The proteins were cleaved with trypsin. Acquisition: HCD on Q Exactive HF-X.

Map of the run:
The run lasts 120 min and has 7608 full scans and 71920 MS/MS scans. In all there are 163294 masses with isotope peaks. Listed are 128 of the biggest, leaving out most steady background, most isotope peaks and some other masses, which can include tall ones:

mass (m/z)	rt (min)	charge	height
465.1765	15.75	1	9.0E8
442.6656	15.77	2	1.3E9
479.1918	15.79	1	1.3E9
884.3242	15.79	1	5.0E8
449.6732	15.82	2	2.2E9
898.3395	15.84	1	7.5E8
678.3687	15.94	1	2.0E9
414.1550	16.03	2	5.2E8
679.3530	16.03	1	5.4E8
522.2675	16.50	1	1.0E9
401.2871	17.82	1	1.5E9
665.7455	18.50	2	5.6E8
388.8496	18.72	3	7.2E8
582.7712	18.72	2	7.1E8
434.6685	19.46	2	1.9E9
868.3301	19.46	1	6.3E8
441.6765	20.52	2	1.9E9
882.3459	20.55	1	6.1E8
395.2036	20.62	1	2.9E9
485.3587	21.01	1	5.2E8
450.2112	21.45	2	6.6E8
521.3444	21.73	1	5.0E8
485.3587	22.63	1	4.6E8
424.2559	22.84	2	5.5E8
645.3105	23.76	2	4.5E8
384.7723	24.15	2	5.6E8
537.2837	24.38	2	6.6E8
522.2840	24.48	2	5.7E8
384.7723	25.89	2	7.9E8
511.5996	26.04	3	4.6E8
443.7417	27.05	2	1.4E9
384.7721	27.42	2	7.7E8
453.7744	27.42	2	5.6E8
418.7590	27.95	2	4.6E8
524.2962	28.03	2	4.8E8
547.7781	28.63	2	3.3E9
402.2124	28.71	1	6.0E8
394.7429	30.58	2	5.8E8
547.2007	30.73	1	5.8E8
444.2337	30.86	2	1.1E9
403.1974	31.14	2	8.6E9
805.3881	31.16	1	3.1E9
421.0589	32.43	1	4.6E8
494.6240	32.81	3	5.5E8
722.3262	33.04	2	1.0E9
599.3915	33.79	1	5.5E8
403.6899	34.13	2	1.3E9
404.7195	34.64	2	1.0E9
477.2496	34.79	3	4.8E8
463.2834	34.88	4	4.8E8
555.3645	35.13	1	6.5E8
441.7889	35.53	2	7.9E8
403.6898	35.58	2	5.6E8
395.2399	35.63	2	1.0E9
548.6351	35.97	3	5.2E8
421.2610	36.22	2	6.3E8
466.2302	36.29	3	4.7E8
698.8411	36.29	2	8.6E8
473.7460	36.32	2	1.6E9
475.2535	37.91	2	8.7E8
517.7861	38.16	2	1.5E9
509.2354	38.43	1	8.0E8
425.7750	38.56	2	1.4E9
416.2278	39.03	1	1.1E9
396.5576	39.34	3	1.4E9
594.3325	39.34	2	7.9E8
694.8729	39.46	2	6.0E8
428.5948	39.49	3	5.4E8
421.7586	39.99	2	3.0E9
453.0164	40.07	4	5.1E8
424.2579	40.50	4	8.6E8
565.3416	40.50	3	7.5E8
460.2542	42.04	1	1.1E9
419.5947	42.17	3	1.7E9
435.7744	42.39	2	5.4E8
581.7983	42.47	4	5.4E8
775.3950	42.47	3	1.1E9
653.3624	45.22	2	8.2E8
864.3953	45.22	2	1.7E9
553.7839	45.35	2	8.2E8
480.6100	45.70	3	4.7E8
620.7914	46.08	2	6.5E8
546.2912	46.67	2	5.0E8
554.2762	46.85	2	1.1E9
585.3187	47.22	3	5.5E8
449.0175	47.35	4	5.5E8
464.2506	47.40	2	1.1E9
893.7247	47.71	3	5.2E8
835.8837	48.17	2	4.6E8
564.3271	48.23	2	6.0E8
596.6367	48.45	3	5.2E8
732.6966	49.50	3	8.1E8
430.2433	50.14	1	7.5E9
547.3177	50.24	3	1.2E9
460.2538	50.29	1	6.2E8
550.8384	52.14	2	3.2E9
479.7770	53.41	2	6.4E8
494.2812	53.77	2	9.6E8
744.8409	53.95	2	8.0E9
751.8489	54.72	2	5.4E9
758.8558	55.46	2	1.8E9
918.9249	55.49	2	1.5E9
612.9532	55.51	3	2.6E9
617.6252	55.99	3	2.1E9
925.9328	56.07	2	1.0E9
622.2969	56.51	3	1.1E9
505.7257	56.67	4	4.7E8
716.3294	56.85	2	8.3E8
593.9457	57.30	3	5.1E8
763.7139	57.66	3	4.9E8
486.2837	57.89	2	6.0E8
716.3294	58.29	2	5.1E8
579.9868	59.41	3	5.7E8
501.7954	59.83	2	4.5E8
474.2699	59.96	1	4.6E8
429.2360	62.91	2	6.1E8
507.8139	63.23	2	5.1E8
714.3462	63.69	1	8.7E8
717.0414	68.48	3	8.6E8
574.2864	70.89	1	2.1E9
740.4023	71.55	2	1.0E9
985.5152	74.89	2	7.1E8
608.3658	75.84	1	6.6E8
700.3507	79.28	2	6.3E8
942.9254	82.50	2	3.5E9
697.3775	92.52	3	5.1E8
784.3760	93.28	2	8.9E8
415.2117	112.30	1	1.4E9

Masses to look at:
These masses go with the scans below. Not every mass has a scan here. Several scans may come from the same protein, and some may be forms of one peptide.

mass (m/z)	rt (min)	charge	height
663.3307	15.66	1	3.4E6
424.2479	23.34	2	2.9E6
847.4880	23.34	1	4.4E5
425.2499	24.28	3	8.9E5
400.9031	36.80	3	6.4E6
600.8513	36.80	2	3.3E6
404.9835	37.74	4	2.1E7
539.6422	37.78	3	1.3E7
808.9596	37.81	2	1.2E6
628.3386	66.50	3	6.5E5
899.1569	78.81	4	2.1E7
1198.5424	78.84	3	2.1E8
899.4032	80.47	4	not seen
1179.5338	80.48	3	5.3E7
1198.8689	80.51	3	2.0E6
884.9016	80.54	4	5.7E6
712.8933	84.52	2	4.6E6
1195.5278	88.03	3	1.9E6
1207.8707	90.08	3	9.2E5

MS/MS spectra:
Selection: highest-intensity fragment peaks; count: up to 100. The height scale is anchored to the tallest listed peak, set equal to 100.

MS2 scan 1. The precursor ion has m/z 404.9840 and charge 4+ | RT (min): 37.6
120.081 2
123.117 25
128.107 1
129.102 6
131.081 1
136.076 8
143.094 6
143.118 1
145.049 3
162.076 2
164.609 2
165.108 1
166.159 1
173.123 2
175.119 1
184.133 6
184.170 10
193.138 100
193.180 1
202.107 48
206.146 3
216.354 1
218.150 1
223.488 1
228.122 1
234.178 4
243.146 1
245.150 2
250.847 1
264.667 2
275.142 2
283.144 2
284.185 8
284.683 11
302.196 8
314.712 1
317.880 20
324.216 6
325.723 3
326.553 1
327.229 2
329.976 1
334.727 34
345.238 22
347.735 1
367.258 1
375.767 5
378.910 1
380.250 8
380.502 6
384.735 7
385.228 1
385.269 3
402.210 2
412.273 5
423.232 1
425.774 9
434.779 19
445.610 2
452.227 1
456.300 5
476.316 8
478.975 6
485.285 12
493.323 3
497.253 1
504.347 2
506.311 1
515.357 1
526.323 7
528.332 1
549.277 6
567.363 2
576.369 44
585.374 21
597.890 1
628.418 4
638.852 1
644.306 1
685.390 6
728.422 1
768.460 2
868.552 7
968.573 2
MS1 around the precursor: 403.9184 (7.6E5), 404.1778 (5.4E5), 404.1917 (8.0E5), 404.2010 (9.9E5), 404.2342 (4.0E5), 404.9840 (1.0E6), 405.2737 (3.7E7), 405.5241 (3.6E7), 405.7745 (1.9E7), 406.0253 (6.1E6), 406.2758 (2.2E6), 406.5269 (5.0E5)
Top candidate: LGGLGDKVTVKPGYGR [0.90]
Interpreted peaks:
136.076  imm(Y)
143.118  a2+
175.119  y1+
275.142  y5++
452.227  y4+
549.277  y5+
638.852  y12++

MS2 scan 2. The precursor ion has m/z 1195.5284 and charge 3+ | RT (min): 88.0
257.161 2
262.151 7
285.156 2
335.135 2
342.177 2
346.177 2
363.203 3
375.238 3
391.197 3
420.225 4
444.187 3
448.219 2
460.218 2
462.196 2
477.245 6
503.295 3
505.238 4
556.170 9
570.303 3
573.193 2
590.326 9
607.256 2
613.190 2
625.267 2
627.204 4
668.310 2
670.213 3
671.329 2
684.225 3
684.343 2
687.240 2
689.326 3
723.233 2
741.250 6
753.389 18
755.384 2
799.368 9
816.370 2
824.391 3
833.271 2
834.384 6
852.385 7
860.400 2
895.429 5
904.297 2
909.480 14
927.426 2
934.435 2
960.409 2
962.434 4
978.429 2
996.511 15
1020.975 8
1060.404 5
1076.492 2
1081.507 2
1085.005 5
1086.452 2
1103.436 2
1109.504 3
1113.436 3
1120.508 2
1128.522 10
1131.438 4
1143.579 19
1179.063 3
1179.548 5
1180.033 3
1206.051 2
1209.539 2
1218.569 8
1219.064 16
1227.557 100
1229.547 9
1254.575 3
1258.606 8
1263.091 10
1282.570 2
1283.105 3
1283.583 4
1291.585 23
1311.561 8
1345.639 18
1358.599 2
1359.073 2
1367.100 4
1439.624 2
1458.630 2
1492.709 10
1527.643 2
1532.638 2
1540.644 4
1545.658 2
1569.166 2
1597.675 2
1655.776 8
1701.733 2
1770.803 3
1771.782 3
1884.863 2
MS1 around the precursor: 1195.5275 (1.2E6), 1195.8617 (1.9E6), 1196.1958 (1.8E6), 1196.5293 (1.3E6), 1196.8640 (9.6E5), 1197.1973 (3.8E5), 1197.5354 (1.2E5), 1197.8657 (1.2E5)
Top candidate: GGLYGGPSYC(+47.98)GAPTSQRNDYFSDFSGVYSQISR [0.90]
Interpreted peaks:
262.151  y2+
363.203  a4+
375.238  y3+
391.197  b4+
420.225  a5+
448.219  b5+
477.245  a6+
503.295  y4+
505.238  b6+
556.170  int PSYC(+47.98)G
570.303  int PTSQR
590.326  y5+
627.204  int PSYC(+47.98)GA
684.343  int PTSQRN
689.326  b8+
753.389  y6+
824.391  a9+
834.384  b9-H2O+
852.385  b9+
909.480  y8+
996.511  y9+
1020.975  y17++
1060.404  b11+
1076.492  y18-NH3++
1085.005  y18++
1113.436  b12-H2O+
1128.522  y19++
1131.438  b12+
1143.579  y10+
1218.569  y21-H2O++
1219.064  y21-NH3++
1227.557  y21++
1254.575  y22-NH3++
1258.606  y11+
1263.091  y22++
1291.585  y23++
1345.639  y12+
1367.100  y24++
1439.624  y25-H2O++
1492.709  y13+
1532.638  b29-H2O++
1569.166  y28++
1597.675  y29++
1655.776  y14+
1770.803  y15+

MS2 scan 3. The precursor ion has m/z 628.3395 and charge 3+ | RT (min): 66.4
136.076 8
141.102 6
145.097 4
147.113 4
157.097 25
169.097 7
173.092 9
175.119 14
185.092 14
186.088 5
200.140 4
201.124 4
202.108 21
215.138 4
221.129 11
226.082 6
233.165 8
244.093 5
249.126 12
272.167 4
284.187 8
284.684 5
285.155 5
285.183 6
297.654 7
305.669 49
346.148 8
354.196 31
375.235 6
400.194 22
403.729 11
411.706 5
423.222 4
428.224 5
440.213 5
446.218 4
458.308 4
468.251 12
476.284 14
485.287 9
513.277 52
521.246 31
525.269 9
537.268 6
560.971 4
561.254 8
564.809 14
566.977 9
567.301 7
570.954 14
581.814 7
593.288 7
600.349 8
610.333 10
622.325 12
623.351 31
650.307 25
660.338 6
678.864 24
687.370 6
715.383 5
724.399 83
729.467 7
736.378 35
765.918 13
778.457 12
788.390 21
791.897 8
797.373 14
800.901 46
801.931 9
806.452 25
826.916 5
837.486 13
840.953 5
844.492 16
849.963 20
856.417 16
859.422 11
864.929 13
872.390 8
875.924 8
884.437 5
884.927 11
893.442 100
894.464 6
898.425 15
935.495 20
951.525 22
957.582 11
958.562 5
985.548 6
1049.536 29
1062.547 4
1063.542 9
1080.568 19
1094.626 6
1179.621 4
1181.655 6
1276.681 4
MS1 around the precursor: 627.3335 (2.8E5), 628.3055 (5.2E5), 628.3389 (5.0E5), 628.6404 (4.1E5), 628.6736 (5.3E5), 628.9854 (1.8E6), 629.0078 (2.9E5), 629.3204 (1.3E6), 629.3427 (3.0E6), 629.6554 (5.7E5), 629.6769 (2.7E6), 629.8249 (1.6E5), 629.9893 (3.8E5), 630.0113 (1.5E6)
Top candidate: PSPATTFSHLDATVVLAR [0.90]
Interpreted peaks:
157.097  a2+
175.119  y1+
185.092  b2+
458.308  y4+
537.268  b6-H2O+
566.977  y16+++
622.325  prec-H2O+++
715.383  y13++
729.467  y7+
765.918  y14++
840.953  y16-H2O++
844.492  y8+
849.963  y16++
957.582  y9+
1094.626  y10+
1181.655  y11+

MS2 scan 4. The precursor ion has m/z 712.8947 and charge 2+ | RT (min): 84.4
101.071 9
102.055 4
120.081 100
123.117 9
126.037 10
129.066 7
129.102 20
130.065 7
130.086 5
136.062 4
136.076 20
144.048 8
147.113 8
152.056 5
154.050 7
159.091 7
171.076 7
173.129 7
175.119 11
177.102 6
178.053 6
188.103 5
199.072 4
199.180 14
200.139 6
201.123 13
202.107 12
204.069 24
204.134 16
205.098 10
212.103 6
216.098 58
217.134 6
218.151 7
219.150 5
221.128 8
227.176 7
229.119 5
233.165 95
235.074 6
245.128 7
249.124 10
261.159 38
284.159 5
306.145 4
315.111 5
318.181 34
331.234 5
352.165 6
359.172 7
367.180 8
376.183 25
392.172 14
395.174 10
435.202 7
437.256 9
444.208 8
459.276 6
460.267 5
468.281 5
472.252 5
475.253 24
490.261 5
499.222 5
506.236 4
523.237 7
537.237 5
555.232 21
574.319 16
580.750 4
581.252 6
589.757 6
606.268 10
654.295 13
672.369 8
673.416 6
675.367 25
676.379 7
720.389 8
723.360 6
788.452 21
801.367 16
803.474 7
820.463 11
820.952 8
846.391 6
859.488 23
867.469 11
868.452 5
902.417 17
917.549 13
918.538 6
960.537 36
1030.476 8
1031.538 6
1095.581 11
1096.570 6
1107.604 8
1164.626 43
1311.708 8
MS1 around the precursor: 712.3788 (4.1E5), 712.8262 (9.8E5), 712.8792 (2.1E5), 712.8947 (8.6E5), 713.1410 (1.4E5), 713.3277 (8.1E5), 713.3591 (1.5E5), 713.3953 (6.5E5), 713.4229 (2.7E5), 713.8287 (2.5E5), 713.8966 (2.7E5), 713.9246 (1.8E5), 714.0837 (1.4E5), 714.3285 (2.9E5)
Top candidate: IFGFTALTVVGDGK [0.99]
Interpreted peaks:
120.081  imm(F)
129.102  y1-H2O+
130.086  y1-NH3+
147.113  y1+
173.129  int TV-CO
177.102  int FG-CO
201.123  int TV
204.134  y2+
205.098  int FG
221.128  int FT-CO
233.165  a2+
249.124  int FT
261.159  b2+
306.145  int GFT
318.181  b3+
352.165  int FGF
376.183  y4+
475.253  y5+
574.319  y6+
675.367  y7+
788.452  y8+
859.488  y9+
960.537  y10+
1107.604  y11+
1164.626  y12+
Further peaks fit a co-eluting peptide: TNIDLFEM(+15.99)IIAK, charge 2, m/z 712.38; its peaks: b2+ 216.098, y2+ 218.151, y3+ 331.234, b4+ 444.208, y7+ 867.469, y9+ 1095.581

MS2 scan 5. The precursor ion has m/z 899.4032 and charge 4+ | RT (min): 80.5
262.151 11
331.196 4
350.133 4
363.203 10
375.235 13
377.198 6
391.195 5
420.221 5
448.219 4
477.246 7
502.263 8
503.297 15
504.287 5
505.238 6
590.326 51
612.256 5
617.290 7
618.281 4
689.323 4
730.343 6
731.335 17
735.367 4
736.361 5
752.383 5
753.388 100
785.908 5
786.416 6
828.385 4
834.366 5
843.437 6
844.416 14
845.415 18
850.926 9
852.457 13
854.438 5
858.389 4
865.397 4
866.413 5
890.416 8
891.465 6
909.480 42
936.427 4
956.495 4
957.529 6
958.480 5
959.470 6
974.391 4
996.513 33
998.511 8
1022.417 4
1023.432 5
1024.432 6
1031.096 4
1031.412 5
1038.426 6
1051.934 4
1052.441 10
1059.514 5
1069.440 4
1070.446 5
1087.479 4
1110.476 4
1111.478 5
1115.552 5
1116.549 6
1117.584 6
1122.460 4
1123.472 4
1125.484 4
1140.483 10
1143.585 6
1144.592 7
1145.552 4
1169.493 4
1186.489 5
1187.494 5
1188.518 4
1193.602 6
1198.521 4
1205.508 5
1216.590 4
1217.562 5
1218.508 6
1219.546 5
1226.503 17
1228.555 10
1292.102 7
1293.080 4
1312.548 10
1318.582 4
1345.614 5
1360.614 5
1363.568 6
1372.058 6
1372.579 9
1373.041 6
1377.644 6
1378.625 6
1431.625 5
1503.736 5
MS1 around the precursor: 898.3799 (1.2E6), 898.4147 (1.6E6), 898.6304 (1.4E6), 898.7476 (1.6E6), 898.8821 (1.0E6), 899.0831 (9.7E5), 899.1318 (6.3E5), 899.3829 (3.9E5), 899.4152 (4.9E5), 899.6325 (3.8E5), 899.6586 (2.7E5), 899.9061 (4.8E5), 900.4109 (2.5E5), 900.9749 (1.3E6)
Against scan 2, this peptide measures about 10.02 Da heavier. Recurring here: scan 2's y3+, y4+, y5+, y6+, y8+, y9+, y10+ and y12+.
Top candidate: GGLYGGPSYC(+57.02)GAPTSQRN(+0.98)DYFSDFSGVYSQISR [0.60]; GGLYGGPSYC(+57.02)GAPTSQ(+0.98)RNDYFSDFSGVYSQISR [0.30]
The site of the modification is ambiguous.
Interpreted peaks for the leading candidate:
262.151  y2+
350.133  int FSD
363.203  a4+
375.235  y3+
377.198  y6++
391.195  b4+
420.221  a5+
448.219  b5+
477.246  a6+
503.297  y4+
505.238  b6+
590.326  y5+
689.323  b8+
735.367  y6-H2O+
736.361  y6-NH3+
753.388  y6+
828.385  y14++
834.366  b9-H2O+
852.457  y7+
891.465  y8-H2O+
909.480  y8+
996.513  y9+
1051.934  b20++
1052.441  b20++ M+1
1069.440  b11+
1070.446  b11+ M+1
1122.460  b12-H2O+
1123.472  b12-H2O+ M+1
1125.484  b21++
1140.483  b12+
1143.585  y10+
1144.592  y10+ M+1
1219.546  y21-NH3++
1226.503  b23++
1292.102  y23++
1345.614  y12+
1363.568  b26-NH3++
1372.058  b26++

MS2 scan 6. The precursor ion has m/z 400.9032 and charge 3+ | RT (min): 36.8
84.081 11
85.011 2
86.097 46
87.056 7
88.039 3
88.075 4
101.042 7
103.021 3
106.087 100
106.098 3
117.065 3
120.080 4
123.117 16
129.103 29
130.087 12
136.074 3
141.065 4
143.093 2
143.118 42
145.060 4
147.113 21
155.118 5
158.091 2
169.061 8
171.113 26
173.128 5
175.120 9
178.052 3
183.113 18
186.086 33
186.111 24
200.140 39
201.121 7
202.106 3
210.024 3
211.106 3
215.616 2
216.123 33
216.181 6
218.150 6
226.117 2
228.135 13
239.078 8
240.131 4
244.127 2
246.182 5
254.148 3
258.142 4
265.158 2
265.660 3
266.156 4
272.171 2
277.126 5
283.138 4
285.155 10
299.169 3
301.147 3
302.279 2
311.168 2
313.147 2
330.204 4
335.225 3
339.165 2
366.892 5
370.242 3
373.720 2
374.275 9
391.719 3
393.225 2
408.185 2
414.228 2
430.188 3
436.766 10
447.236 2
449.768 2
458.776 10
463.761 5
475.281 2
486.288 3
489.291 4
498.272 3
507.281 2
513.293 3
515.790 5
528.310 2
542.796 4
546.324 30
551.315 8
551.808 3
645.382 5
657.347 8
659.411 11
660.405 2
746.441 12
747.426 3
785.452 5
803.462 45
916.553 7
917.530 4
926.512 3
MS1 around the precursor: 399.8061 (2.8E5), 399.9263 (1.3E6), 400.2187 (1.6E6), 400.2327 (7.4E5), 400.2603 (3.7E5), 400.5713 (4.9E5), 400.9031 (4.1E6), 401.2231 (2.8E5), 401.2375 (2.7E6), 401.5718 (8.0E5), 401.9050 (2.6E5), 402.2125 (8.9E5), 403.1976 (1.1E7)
Top candidate: VANLGSLGDKVK [0.99]
Interpreted peaks:
84.081  imm(K-NH3)
86.097  imm(L/I)
87.056  imm(N)
88.039  imm(D)
129.103  y1-H2O+
130.087  y1-NH3+
143.118  a2+
147.113  y1+
171.113  b2+
246.182  y2+
258.142  int LGS
285.155  b3+
299.169  int ANL
330.204  y6++
373.720  y7++
374.275  y3+
393.225  y8-H2O++
449.768  y9-H2O++
458.776  y9++
507.281  y10-NH3++
515.790  y10++
528.310  y5-H2O+
542.796  y11-NH3++
546.324  y5+
551.315  y11++
659.411  y6+
746.441  y7+
785.452  y8-H2O+
803.462  y8+
916.553  y9+

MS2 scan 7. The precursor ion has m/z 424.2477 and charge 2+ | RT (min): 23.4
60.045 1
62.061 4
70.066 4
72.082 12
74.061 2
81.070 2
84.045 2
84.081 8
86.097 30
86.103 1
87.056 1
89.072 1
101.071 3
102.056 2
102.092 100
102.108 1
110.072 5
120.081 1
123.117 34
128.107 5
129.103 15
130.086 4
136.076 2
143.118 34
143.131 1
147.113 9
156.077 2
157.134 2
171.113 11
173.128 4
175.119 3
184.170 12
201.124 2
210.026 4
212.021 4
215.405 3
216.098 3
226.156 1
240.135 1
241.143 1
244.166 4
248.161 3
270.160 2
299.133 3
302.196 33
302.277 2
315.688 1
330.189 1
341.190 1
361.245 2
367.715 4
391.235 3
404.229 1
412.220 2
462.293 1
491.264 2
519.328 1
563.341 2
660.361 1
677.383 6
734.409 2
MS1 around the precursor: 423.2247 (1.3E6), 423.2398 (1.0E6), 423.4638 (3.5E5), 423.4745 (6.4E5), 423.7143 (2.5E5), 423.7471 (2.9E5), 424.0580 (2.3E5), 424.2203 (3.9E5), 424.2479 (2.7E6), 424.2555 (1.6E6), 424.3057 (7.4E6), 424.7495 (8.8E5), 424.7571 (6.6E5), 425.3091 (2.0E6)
Top candidate: AVNTTITK [0.99]
Interpreted peaks:
72.082  imm(V)
74.061  imm(T)
84.081  imm(K-NH3)
86.097  imm(L/I)
87.056  imm(N)
129.103  y1-H2O+
130.086  y1-NH3+
143.118  a2+
147.113  y1+
171.113  b2+
248.161  y2+
330.189  y6-H2O++
361.245  y3+
462.293  y4+
563.341  y5+
660.361  y6-NH3+
677.383  y6+

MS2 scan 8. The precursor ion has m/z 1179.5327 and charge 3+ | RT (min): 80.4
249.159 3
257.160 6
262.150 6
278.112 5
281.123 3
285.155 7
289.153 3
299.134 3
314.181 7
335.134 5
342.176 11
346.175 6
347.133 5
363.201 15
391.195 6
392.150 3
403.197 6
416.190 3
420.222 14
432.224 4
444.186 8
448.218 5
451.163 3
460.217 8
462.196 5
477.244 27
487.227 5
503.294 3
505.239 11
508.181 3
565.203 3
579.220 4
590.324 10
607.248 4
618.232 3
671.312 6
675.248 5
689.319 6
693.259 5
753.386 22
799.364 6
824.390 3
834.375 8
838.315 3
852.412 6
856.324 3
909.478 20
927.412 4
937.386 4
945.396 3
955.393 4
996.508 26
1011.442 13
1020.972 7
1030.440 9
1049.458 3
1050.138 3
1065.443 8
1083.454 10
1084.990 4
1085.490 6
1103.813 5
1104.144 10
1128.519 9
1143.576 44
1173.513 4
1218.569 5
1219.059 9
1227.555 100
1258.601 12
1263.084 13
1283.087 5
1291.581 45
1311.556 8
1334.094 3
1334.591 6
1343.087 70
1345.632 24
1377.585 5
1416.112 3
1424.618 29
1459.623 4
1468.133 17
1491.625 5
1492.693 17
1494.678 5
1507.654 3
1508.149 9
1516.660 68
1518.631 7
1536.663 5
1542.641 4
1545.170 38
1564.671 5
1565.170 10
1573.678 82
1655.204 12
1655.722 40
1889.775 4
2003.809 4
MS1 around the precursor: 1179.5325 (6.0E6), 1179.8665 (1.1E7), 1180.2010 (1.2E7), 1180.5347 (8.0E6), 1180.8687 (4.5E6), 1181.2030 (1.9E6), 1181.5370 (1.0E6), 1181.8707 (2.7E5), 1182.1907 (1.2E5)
Relative to scan 2, this peptide measures about 47.99 Da lighter. Shared peaks include that scan's y12+, y13+, y17++, y18++, y19++, y21++, y22++ and y23++. Moved by the same mass, divided by the ion's charge: scan 2's b12+ to 1083.454, y28++ to 1545.170, y29++ to 1573.678.
Top candidate: GGLYGGPSYCGAPTSQRNDYFSDFSGVYSQISR [0.99]
Interpreted peaks:
262.150  y2+
278.112  int YGG
299.134  int GGPS
363.201  a4+
391.195  b4+
420.222  a5+
448.218  b5+
451.163  int PSYC
477.244  a6+
487.227  b6-H2O+
503.294  y4+
505.239  b6+
508.181  int PSYCG
579.220  int PSYCGA
590.324  y5+
671.312  b8-H2O+
689.319  b8+
753.386  y6+
834.375  b9-H2O+
909.478  y8+
937.386  b10-H2O+
955.393  b10+
996.508  y9+
1020.972  y17++
1065.443  b12-H2O+
1083.454  b12+
1084.990  y18++
1085.490  y18++ M+1
1103.813  y30+++
1104.144  y30+++ M+1
1128.519  y19++
1143.576  y10+
1173.513  prec-H2O+++
1218.569  y21-H2O++
1219.059  y21-NH3++
1227.555  y21++
1258.601  y11+
1263.084  y22++
1283.087  y23-NH3++
1291.581  y23++
1334.094  y24-H2O++
1334.591  y24-NH3++
1343.087  b26++
1345.632  y12+
1416.112  y25-NH3++
1424.618  y25++
1459.623  y26-NH3++
1468.133  y26++
1492.693  y13+
1507.654  y27-H2O++
1508.149  y27-NH3++
1516.660  y27++
1536.663  y28-NH3++
1545.170  y28++
1564.671  y29-H2O++
1565.170  y29-NH3++
1573.678  y29++
1655.204  y30++

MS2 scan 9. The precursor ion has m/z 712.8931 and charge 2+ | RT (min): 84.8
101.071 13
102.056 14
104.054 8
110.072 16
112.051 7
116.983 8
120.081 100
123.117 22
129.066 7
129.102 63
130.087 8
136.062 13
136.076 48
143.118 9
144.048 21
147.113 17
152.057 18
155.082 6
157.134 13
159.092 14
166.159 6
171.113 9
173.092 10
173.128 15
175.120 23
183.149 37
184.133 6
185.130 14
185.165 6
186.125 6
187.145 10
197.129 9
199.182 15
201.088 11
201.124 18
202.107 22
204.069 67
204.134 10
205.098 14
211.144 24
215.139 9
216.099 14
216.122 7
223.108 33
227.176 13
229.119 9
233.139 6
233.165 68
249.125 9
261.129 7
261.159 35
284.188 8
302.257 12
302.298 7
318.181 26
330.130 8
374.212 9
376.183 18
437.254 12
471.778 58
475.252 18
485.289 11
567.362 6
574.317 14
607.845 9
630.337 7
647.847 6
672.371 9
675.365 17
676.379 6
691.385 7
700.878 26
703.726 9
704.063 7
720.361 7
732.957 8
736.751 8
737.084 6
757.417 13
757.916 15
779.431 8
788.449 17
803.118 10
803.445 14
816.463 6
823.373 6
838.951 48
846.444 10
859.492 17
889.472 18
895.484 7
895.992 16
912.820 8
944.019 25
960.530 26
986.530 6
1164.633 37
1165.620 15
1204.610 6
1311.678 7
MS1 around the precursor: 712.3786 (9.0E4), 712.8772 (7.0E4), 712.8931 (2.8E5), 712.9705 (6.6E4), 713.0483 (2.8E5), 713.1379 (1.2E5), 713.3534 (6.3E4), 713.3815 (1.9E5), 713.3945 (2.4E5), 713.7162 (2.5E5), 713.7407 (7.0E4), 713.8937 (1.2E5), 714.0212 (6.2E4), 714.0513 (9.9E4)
The same precursor as scan 4 and at about the same time. Recurring here: scan 4's y4+, y5+, y6+, y7+, y8+, y9+, y10+ and y12+.
Top candidate: IFGFTALTVVGDGK [0.99]
Interpreted peaks:
120.081  imm(F)
129.102  y1-H2O+
130.087  y1-NH3+
147.113  y1+
186.125  y2-H2O+
204.134  y2+
233.165  a2+
261.159  b2+
318.181  b3+
376.183  y4+
475.252  y5+
574.317  y6+
647.847  y13-NH3++
675.365  y7+
788.449  y8+
859.492  y9+
960.530  y10+
1164.633  y12+
1311.678  y13+

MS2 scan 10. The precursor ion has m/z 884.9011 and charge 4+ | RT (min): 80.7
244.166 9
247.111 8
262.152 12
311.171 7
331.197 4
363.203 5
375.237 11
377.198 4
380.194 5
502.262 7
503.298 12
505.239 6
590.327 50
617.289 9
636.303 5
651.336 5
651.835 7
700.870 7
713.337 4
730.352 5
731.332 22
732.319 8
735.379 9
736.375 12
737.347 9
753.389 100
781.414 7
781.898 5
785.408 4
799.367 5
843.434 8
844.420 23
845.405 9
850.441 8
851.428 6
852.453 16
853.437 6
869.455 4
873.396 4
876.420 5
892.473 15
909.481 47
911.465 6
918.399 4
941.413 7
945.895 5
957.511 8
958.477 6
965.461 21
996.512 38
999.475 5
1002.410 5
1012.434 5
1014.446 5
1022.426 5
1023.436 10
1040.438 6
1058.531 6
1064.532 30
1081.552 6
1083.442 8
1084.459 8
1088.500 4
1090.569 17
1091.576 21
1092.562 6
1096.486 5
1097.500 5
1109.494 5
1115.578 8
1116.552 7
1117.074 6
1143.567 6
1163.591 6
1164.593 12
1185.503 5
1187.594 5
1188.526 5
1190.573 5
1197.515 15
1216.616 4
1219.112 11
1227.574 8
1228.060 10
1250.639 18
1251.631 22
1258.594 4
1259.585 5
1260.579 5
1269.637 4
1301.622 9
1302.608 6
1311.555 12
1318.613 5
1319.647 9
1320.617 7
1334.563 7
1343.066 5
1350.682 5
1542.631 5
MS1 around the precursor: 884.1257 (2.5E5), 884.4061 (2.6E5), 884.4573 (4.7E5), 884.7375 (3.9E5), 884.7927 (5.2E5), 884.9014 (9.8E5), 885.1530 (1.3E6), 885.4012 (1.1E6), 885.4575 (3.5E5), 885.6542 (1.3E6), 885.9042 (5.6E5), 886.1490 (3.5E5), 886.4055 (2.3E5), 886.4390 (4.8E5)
Same neutral mass as scan 8, at another charge and at about the same time. The peaks in common include that scan's y4+, y5+, y6+, y8+, y9+, y10+, y11+ and y21++.
Top candidate: GGLYGGPSYCGAPTSQRNDYFSDFSGVYSQISR [0.90]
Interpreted peaks:
262.152  y2+
375.237  y3+
377.198  y6++
503.298  y4+
505.239  b6+
590.327  y5+
735.379  y6-H2O+
736.375  y6-NH3+
753.389  y6+
852.453  y7+
909.481  y8+
941.413  b19++
996.512  y9+
1012.434  b11+
1014.446  b20-NH3++
1083.442  b12+
1096.486  b21++
1143.567  y10+
1188.526  b23-H2O++
1197.515  b23++
1227.574  y21++
1258.594  y11+
1334.563  b26-NH3++
1343.066  b26++

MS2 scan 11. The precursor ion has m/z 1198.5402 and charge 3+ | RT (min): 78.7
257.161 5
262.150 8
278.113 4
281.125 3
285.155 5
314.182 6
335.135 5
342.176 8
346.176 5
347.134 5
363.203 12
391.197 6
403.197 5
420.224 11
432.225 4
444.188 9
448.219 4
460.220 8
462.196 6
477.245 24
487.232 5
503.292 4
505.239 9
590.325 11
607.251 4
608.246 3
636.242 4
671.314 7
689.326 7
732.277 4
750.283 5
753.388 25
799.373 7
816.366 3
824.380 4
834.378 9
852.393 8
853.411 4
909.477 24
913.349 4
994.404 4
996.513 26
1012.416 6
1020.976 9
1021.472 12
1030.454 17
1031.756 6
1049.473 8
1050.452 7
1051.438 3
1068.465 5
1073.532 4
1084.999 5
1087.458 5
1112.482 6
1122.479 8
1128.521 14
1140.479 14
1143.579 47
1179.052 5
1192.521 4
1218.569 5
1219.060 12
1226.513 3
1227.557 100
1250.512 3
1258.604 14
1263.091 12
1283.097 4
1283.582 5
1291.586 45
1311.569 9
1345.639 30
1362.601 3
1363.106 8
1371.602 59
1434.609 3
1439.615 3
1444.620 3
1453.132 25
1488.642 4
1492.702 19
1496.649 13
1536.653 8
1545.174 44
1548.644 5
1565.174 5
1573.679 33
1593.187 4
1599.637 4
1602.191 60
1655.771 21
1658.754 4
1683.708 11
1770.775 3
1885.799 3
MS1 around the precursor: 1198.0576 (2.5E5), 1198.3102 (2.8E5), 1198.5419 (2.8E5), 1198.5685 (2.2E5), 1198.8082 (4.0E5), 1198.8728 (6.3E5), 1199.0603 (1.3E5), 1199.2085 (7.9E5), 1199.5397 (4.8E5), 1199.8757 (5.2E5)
Relative to scan 8, the neutral mass is about 57.02 Da heavier. Recurring here: scan 8's y12+, y13+, y17++, y18++, y19++, y21++, y22++ and y23++. Shifted by that mass, divided by the ion's charge: scan 8's b10+ to 1012.416, b12+ to 1140.479, y25++ to 1453.132, y26++ to 1496.649, y27++ to 1545.174.
Top candidate: GGLYGGPSYC(+57.02)GAPTSQRNDYFSDFSGVYSQISR [0.98]
Interpreted peaks:
262.150  y2+
278.113  int YGG
363.203  a4+
391.197  b4+
420.224  a5+
448.219  b5+
477.245  a6+
487.232  b6-H2O+
503.292  y4+
505.239  b6+
590.325  y5+
636.242  int PSYC(+57.02)GA
671.314  b8-H2O+
689.326  b8+
753.388  y6+
834.378  b9-H2O+
852.393  b9+
909.477  y8+
994.404  b10-H2O+
996.513  y9+
1012.416  b10+
1020.976  y17++
1021.472  y17++ M+1
1051.438  b20++
1084.999  y18++
1112.482  a12+
1122.479  b12-H2O+
1128.521  y19++
1140.479  b12+
1143.579  y10+
1179.052  y20++
1192.521  prec-H2O+++
1218.569  y21-H2O++
1219.060  y21-NH3++
1227.557  y21++
1258.604  y11+
1263.091  y22++
1283.097  y23-NH3++
1291.586  y23++
1345.639  y12+
1363.106  y24-NH3++
1444.620  y25-NH3++
1453.132  y25++
1492.702  y13+
1496.649  y26++
1536.653  b16-NH3+
1545.174  y27++
1565.174  y28-NH3++
1573.679  y28++
1593.187  y29-H2O++
1602.191  y29++
1655.771  y14+
1770.775  y15+

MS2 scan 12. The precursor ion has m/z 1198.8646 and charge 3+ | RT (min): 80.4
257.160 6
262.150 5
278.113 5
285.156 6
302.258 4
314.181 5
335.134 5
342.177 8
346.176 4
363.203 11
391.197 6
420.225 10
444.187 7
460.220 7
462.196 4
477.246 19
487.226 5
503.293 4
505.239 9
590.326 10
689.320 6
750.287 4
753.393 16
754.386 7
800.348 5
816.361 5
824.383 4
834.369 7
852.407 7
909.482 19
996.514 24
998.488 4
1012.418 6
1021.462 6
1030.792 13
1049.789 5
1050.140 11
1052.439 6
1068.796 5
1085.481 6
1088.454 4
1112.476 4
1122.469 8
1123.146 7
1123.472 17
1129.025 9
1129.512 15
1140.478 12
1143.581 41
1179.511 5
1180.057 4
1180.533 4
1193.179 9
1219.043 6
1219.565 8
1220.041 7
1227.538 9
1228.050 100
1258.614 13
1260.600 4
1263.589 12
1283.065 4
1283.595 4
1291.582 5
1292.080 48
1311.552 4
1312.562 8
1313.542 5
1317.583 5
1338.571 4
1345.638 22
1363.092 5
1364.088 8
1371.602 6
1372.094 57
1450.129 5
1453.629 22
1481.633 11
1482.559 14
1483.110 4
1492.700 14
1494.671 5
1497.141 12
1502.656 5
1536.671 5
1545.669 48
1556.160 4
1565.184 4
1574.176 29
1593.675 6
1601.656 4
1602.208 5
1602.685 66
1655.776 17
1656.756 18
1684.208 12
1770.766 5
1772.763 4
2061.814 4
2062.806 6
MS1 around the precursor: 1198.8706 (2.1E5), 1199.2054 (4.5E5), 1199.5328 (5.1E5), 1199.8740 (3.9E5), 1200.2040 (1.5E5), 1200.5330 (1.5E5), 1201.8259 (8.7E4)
Relative to scan 11, this peptide measures about 0.97 Da heavier. The peaks in common include that scan's y8+, y9+, y10+, y11+, y12+, y13+, y14+ and y15+. Shifted by that mass, divided by the ion's charge: that scan's y17++ to 1021.462, y18++ to 1085.481, y19++ to 1129.025, y21++ to 1228.050, y22++ to 1263.589.
Top candidate: GGLYGGPSYC(+57.02)GAPTSQRN(+0.98)DYFSDFSGVYSQISR [0.85]; GGLYGGPSYC(+57.02)GAPTSQ(+0.98)RNDYFSDFSGVYSQISR [0.05]
The site of the modification is ambiguous.
Interpreted peaks for the leading candidate:
262.150  y2+
278.113  int YGG
363.203  a4+
391.197  b4+
477.246  a6+
487.226  b6-H2O+
503.293  y4+
505.239  b6+
590.326  y5+
689.320  b8+
753.393  y6+
834.369  b9-H2O+
909.482  y8+
996.514  y9+
1012.418  b10+
1021.462  y17++
1085.481  y18++
1112.476  a12+
1122.469  b12-H2O+
1129.025  y19++
1140.478  b12+
1143.581  y10+
1193.179  prec-NH3+++
1219.043  y21-H2O++
1219.565  y21-NH3++
1228.050  y21++
1258.614  y11+
1263.589  y22++
1283.065  y23-H2O++
1283.595  y23-NH3++
1292.080  y23++
1338.571  b14+
1345.638  y12+
1363.092  b26-H2O++
1372.094  b26++
1453.629  y25++
1492.700  y13+
1497.141  y26++
1536.671  b16-NH3+
1545.669  y27++
1565.184  y28-H2O++
1574.176  y28++
1593.675  y29-H2O++
1601.656  b30-H2O++
1602.685  y29++
1655.776  y14+
1684.208  y30++
1770.766  y15+

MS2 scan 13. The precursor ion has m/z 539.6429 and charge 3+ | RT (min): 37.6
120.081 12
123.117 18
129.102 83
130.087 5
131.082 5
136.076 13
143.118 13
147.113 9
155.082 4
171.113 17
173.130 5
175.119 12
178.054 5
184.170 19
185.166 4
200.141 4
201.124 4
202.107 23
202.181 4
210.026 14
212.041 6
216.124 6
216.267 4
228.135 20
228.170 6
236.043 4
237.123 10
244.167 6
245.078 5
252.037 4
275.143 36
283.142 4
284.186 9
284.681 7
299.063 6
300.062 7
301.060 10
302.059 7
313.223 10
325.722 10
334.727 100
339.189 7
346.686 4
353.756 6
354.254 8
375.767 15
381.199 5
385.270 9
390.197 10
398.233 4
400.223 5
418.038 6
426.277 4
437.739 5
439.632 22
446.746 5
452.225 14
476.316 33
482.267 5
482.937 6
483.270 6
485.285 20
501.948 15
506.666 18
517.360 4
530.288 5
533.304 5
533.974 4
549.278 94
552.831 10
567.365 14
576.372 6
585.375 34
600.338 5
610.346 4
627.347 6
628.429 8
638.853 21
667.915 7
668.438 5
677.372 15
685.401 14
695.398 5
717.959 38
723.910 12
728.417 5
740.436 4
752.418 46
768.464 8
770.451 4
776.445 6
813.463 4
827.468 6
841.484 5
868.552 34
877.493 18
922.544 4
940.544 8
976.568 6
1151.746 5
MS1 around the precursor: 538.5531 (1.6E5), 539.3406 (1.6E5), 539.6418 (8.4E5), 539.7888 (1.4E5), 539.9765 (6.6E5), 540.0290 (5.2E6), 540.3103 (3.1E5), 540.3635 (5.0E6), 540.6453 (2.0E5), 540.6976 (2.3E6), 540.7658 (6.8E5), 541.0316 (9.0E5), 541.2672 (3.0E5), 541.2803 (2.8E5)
The same neutral mass as scan 1, in a different charge state and at about the same time. The peaks in common include that scan's y1+, y4+, y5+, y5++ and y12++.
Top candidate: LGGLGDKVTVKPGYGR [0.99]
Interpreted peaks:
136.076  imm(Y)
143.118  a2+
171.113  b2+
175.119  y1+
200.141  a3+
228.135  b3+
275.143  y5++
339.189  y6++
398.233  b5+
400.223  int GDKV
452.225  y4+
482.937  y14+++
483.270  y14+++ M+1
501.948  y15+++
533.974  prec-NH3+++
549.278  y5+
552.831  y10++
610.346  y11++
638.853  y12++
677.372  y6+
695.398  y13++
723.910  y14++
740.436  b8+
752.418  y15++
776.445  y7+
841.484  b9+
877.493  y8+
922.544  b10-H2O+
940.544  b10+
976.568  y9+

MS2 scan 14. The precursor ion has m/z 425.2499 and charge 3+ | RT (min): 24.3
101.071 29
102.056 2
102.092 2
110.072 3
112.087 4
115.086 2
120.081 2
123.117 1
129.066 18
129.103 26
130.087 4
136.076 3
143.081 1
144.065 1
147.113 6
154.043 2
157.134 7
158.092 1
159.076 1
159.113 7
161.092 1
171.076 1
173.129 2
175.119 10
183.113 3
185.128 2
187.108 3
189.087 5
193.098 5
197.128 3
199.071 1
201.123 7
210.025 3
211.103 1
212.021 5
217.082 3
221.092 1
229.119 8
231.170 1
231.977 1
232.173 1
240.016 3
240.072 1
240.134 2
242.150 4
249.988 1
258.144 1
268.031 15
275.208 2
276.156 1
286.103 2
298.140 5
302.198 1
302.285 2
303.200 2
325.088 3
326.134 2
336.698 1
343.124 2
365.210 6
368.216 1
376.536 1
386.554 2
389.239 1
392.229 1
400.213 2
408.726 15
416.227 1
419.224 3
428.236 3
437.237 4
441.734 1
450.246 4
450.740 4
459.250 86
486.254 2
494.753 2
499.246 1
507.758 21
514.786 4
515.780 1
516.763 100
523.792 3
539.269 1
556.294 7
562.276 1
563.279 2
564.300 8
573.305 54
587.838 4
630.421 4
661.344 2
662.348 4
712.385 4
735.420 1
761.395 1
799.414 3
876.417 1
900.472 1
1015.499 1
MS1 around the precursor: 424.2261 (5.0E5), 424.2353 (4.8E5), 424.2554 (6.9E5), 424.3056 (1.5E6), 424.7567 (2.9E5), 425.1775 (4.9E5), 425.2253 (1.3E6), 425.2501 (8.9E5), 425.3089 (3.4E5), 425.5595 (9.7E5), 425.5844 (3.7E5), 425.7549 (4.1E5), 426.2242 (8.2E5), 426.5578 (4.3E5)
Top candidate: VKEGETLKLEK [0.75]; another sequence or form [0.25]
Interpreted peaks:
102.056  imm(E)
129.103  y1-H2O+
130.087  y1-NH3+
147.113  y1+
258.144  y2-H2O+
276.156  y2+
389.239  y3+
392.229  y10+++
514.786  y9-H2O++
523.792  y9++
587.838  y10++
630.421  y5+

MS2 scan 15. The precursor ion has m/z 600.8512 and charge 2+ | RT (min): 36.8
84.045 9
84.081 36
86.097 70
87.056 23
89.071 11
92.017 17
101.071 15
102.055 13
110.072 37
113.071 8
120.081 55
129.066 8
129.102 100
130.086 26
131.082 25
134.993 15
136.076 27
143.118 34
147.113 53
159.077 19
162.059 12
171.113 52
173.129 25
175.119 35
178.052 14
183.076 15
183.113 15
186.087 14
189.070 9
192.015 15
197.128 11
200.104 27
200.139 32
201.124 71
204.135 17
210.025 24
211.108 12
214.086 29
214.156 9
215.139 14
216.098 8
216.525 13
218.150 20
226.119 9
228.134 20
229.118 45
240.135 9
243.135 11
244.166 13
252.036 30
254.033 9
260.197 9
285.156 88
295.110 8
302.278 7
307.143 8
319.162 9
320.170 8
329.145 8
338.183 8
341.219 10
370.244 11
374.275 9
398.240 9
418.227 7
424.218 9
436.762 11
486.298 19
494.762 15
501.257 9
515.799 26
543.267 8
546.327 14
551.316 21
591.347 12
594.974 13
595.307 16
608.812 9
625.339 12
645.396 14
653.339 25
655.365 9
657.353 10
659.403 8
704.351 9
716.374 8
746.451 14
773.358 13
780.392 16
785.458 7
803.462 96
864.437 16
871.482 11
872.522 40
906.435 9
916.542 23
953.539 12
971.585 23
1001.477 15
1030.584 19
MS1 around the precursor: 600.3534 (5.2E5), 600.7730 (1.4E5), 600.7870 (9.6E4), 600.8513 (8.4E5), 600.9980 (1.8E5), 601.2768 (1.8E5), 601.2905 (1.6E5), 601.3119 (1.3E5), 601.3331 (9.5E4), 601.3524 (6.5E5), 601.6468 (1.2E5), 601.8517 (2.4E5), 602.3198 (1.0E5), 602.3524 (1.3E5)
The same neutral mass as scan 6, at another charge and at about the same time. The peaks in common include scan 6's y3+, y5+, y6+, y7+, y8+, y9+, y10++ and y11++.
Top candidate: VANLGSLGDKVK [0.99]
Interpreted peaks:
84.081  imm(K-NH3)
86.097  imm(L/I)
87.056  imm(N)
129.102  y1-H2O+
130.086  y1-NH3+
143.118  a2+
147.113  y1+
171.113  b2+
285.156  b3+
370.244  a4+
374.275  y3+
398.240  b4+
515.799  y10++
546.327  y5+
551.316  y11++
659.403  y6+
746.451  y7+
785.458  y8-H2O+
803.462  y8+
916.542  y9+
1030.584  y10+

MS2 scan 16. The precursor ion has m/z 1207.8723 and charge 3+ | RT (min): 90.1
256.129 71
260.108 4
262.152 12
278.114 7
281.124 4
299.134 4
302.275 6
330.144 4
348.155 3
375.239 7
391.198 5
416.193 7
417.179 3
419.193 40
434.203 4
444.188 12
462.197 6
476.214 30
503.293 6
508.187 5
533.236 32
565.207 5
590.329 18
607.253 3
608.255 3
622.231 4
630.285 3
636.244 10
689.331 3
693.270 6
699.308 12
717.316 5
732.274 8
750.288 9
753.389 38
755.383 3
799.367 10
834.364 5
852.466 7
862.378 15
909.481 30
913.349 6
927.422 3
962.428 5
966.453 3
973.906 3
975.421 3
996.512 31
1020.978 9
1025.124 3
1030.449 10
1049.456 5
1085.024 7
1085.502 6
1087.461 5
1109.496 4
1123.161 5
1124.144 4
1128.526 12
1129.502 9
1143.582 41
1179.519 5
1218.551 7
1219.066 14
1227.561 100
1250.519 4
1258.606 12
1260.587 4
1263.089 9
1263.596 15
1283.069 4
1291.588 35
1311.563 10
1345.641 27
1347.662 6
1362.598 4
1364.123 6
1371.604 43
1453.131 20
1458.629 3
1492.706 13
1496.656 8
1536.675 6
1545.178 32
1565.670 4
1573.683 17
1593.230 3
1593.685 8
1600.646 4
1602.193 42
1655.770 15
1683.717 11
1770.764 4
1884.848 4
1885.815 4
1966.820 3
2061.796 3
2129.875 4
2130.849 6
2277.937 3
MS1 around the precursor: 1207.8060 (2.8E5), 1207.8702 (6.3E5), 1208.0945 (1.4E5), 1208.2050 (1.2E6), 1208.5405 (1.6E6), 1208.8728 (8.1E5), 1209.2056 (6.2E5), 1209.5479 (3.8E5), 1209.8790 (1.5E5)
Against scan 11, the neutral mass is about 28.00 Da heavier. The peaks in common include that scan's y21++, y22++, y23++, y25++, y26++, y27++, y28++ and y29++. Moved by the same mass: scan 11's b4+ to 419.193, b5+ to 476.214, b6+ to 533.236, b8+ to 717.316.
Top candidate: (+27.99)-GGLYGGPSYC(+57.02)GAPTSQRNDYFSDFSGVYSQISR [0.90]
Interpreted peaks:
256.129  b3+
262.152  y2+
278.114  int YGG
299.134  int GGPS
330.144  int PSY-H2O
348.155  int PSY
375.239  y3+
391.198  a4+
419.193  b4+
476.214  b5+
503.293  y4+
508.187  int PSYC(+57.02)
533.236  b6+
565.207  int PSYC(+57.02)G
590.329  y5+
630.285  b7+
636.244  int PSYC(+57.02)GA
699.308  b8-H2O+
717.316  b8+
753.389  y6+
852.466  y7+
862.378  b9-H2O+
909.481  y8+
975.421  b19-NH3++
996.512  y9+
1020.978  y17++
1085.024  y18++
1128.526  y19++
1143.582  y10+
1218.551  y21-H2O++
1219.066  y21-NH3++
1227.561  y21++
1258.606  y11+
1263.089  y22++
1263.596  y22++ M+1
1283.069  y23-NH3++
1291.588  y23++
1345.641  y12+
1362.598  y24-H2O++
1371.604  y24++
1453.131  y25++
1492.706  y13+
1496.656  y26++
1536.675  y27-NH3++
1545.178  y27++
1573.683  y28++
1593.230  y29-H2O++
1593.685  y29-NH3++
1602.193  y29++
1655.770  y14+
1683.717  y30++
1770.764  y15+
1884.848  y16+
1966.820  b19+
2129.875  b20+

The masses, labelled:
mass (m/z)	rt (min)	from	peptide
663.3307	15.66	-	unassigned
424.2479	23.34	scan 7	AVNTTITK
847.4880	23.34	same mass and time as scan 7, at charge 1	AVNTTITK
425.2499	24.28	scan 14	VKEGETLKLEK (uncertain)
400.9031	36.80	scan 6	VANLGSLGDKVK
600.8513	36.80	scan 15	VANLGSLGDKVK
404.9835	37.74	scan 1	LGGLGDKVTVKPGYGR
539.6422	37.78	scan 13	LGGLGDKVTVKPGYGR
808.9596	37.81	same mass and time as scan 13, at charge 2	LGGLGDKVTVKPGYGR
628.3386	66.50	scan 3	PSPATTFSHLDATVVLAR
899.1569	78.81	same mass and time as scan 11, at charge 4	GGLYGGPSYC(+57.02)GAPTSQRNDYFSDFSGVYSQISR
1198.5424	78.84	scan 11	GGLYGGPSYC(+57.02)GAPTSQRNDYFSDFSGVYSQISR
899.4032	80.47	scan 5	GGLYGGPSYC(+57.02)GAPTSQRN(+0.98)DYFSDFSGVYSQISR (site uncertain)
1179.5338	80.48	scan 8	GGLYGGPSYCGAPTSQRNDYFSDFSGVYSQISR
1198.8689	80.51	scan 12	GGLYGGPSYC(+57.02)GAPTSQRN(+0.98)DYFSDFSGVYSQISR (site uncertain)
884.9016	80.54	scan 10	GGLYGGPSYCGAPTSQRNDYFSDFSGVYSQISR
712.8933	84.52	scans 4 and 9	IFGFTALTVVGDGK
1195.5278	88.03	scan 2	GGLYGGPSYC(+47.98)GAPTSQRNDYFSDFSGVYSQISR
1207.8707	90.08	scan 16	(+27.99)-GGLYGGPSYC(+57.02)GAPTSQRNDYFSDFSGVYSQISR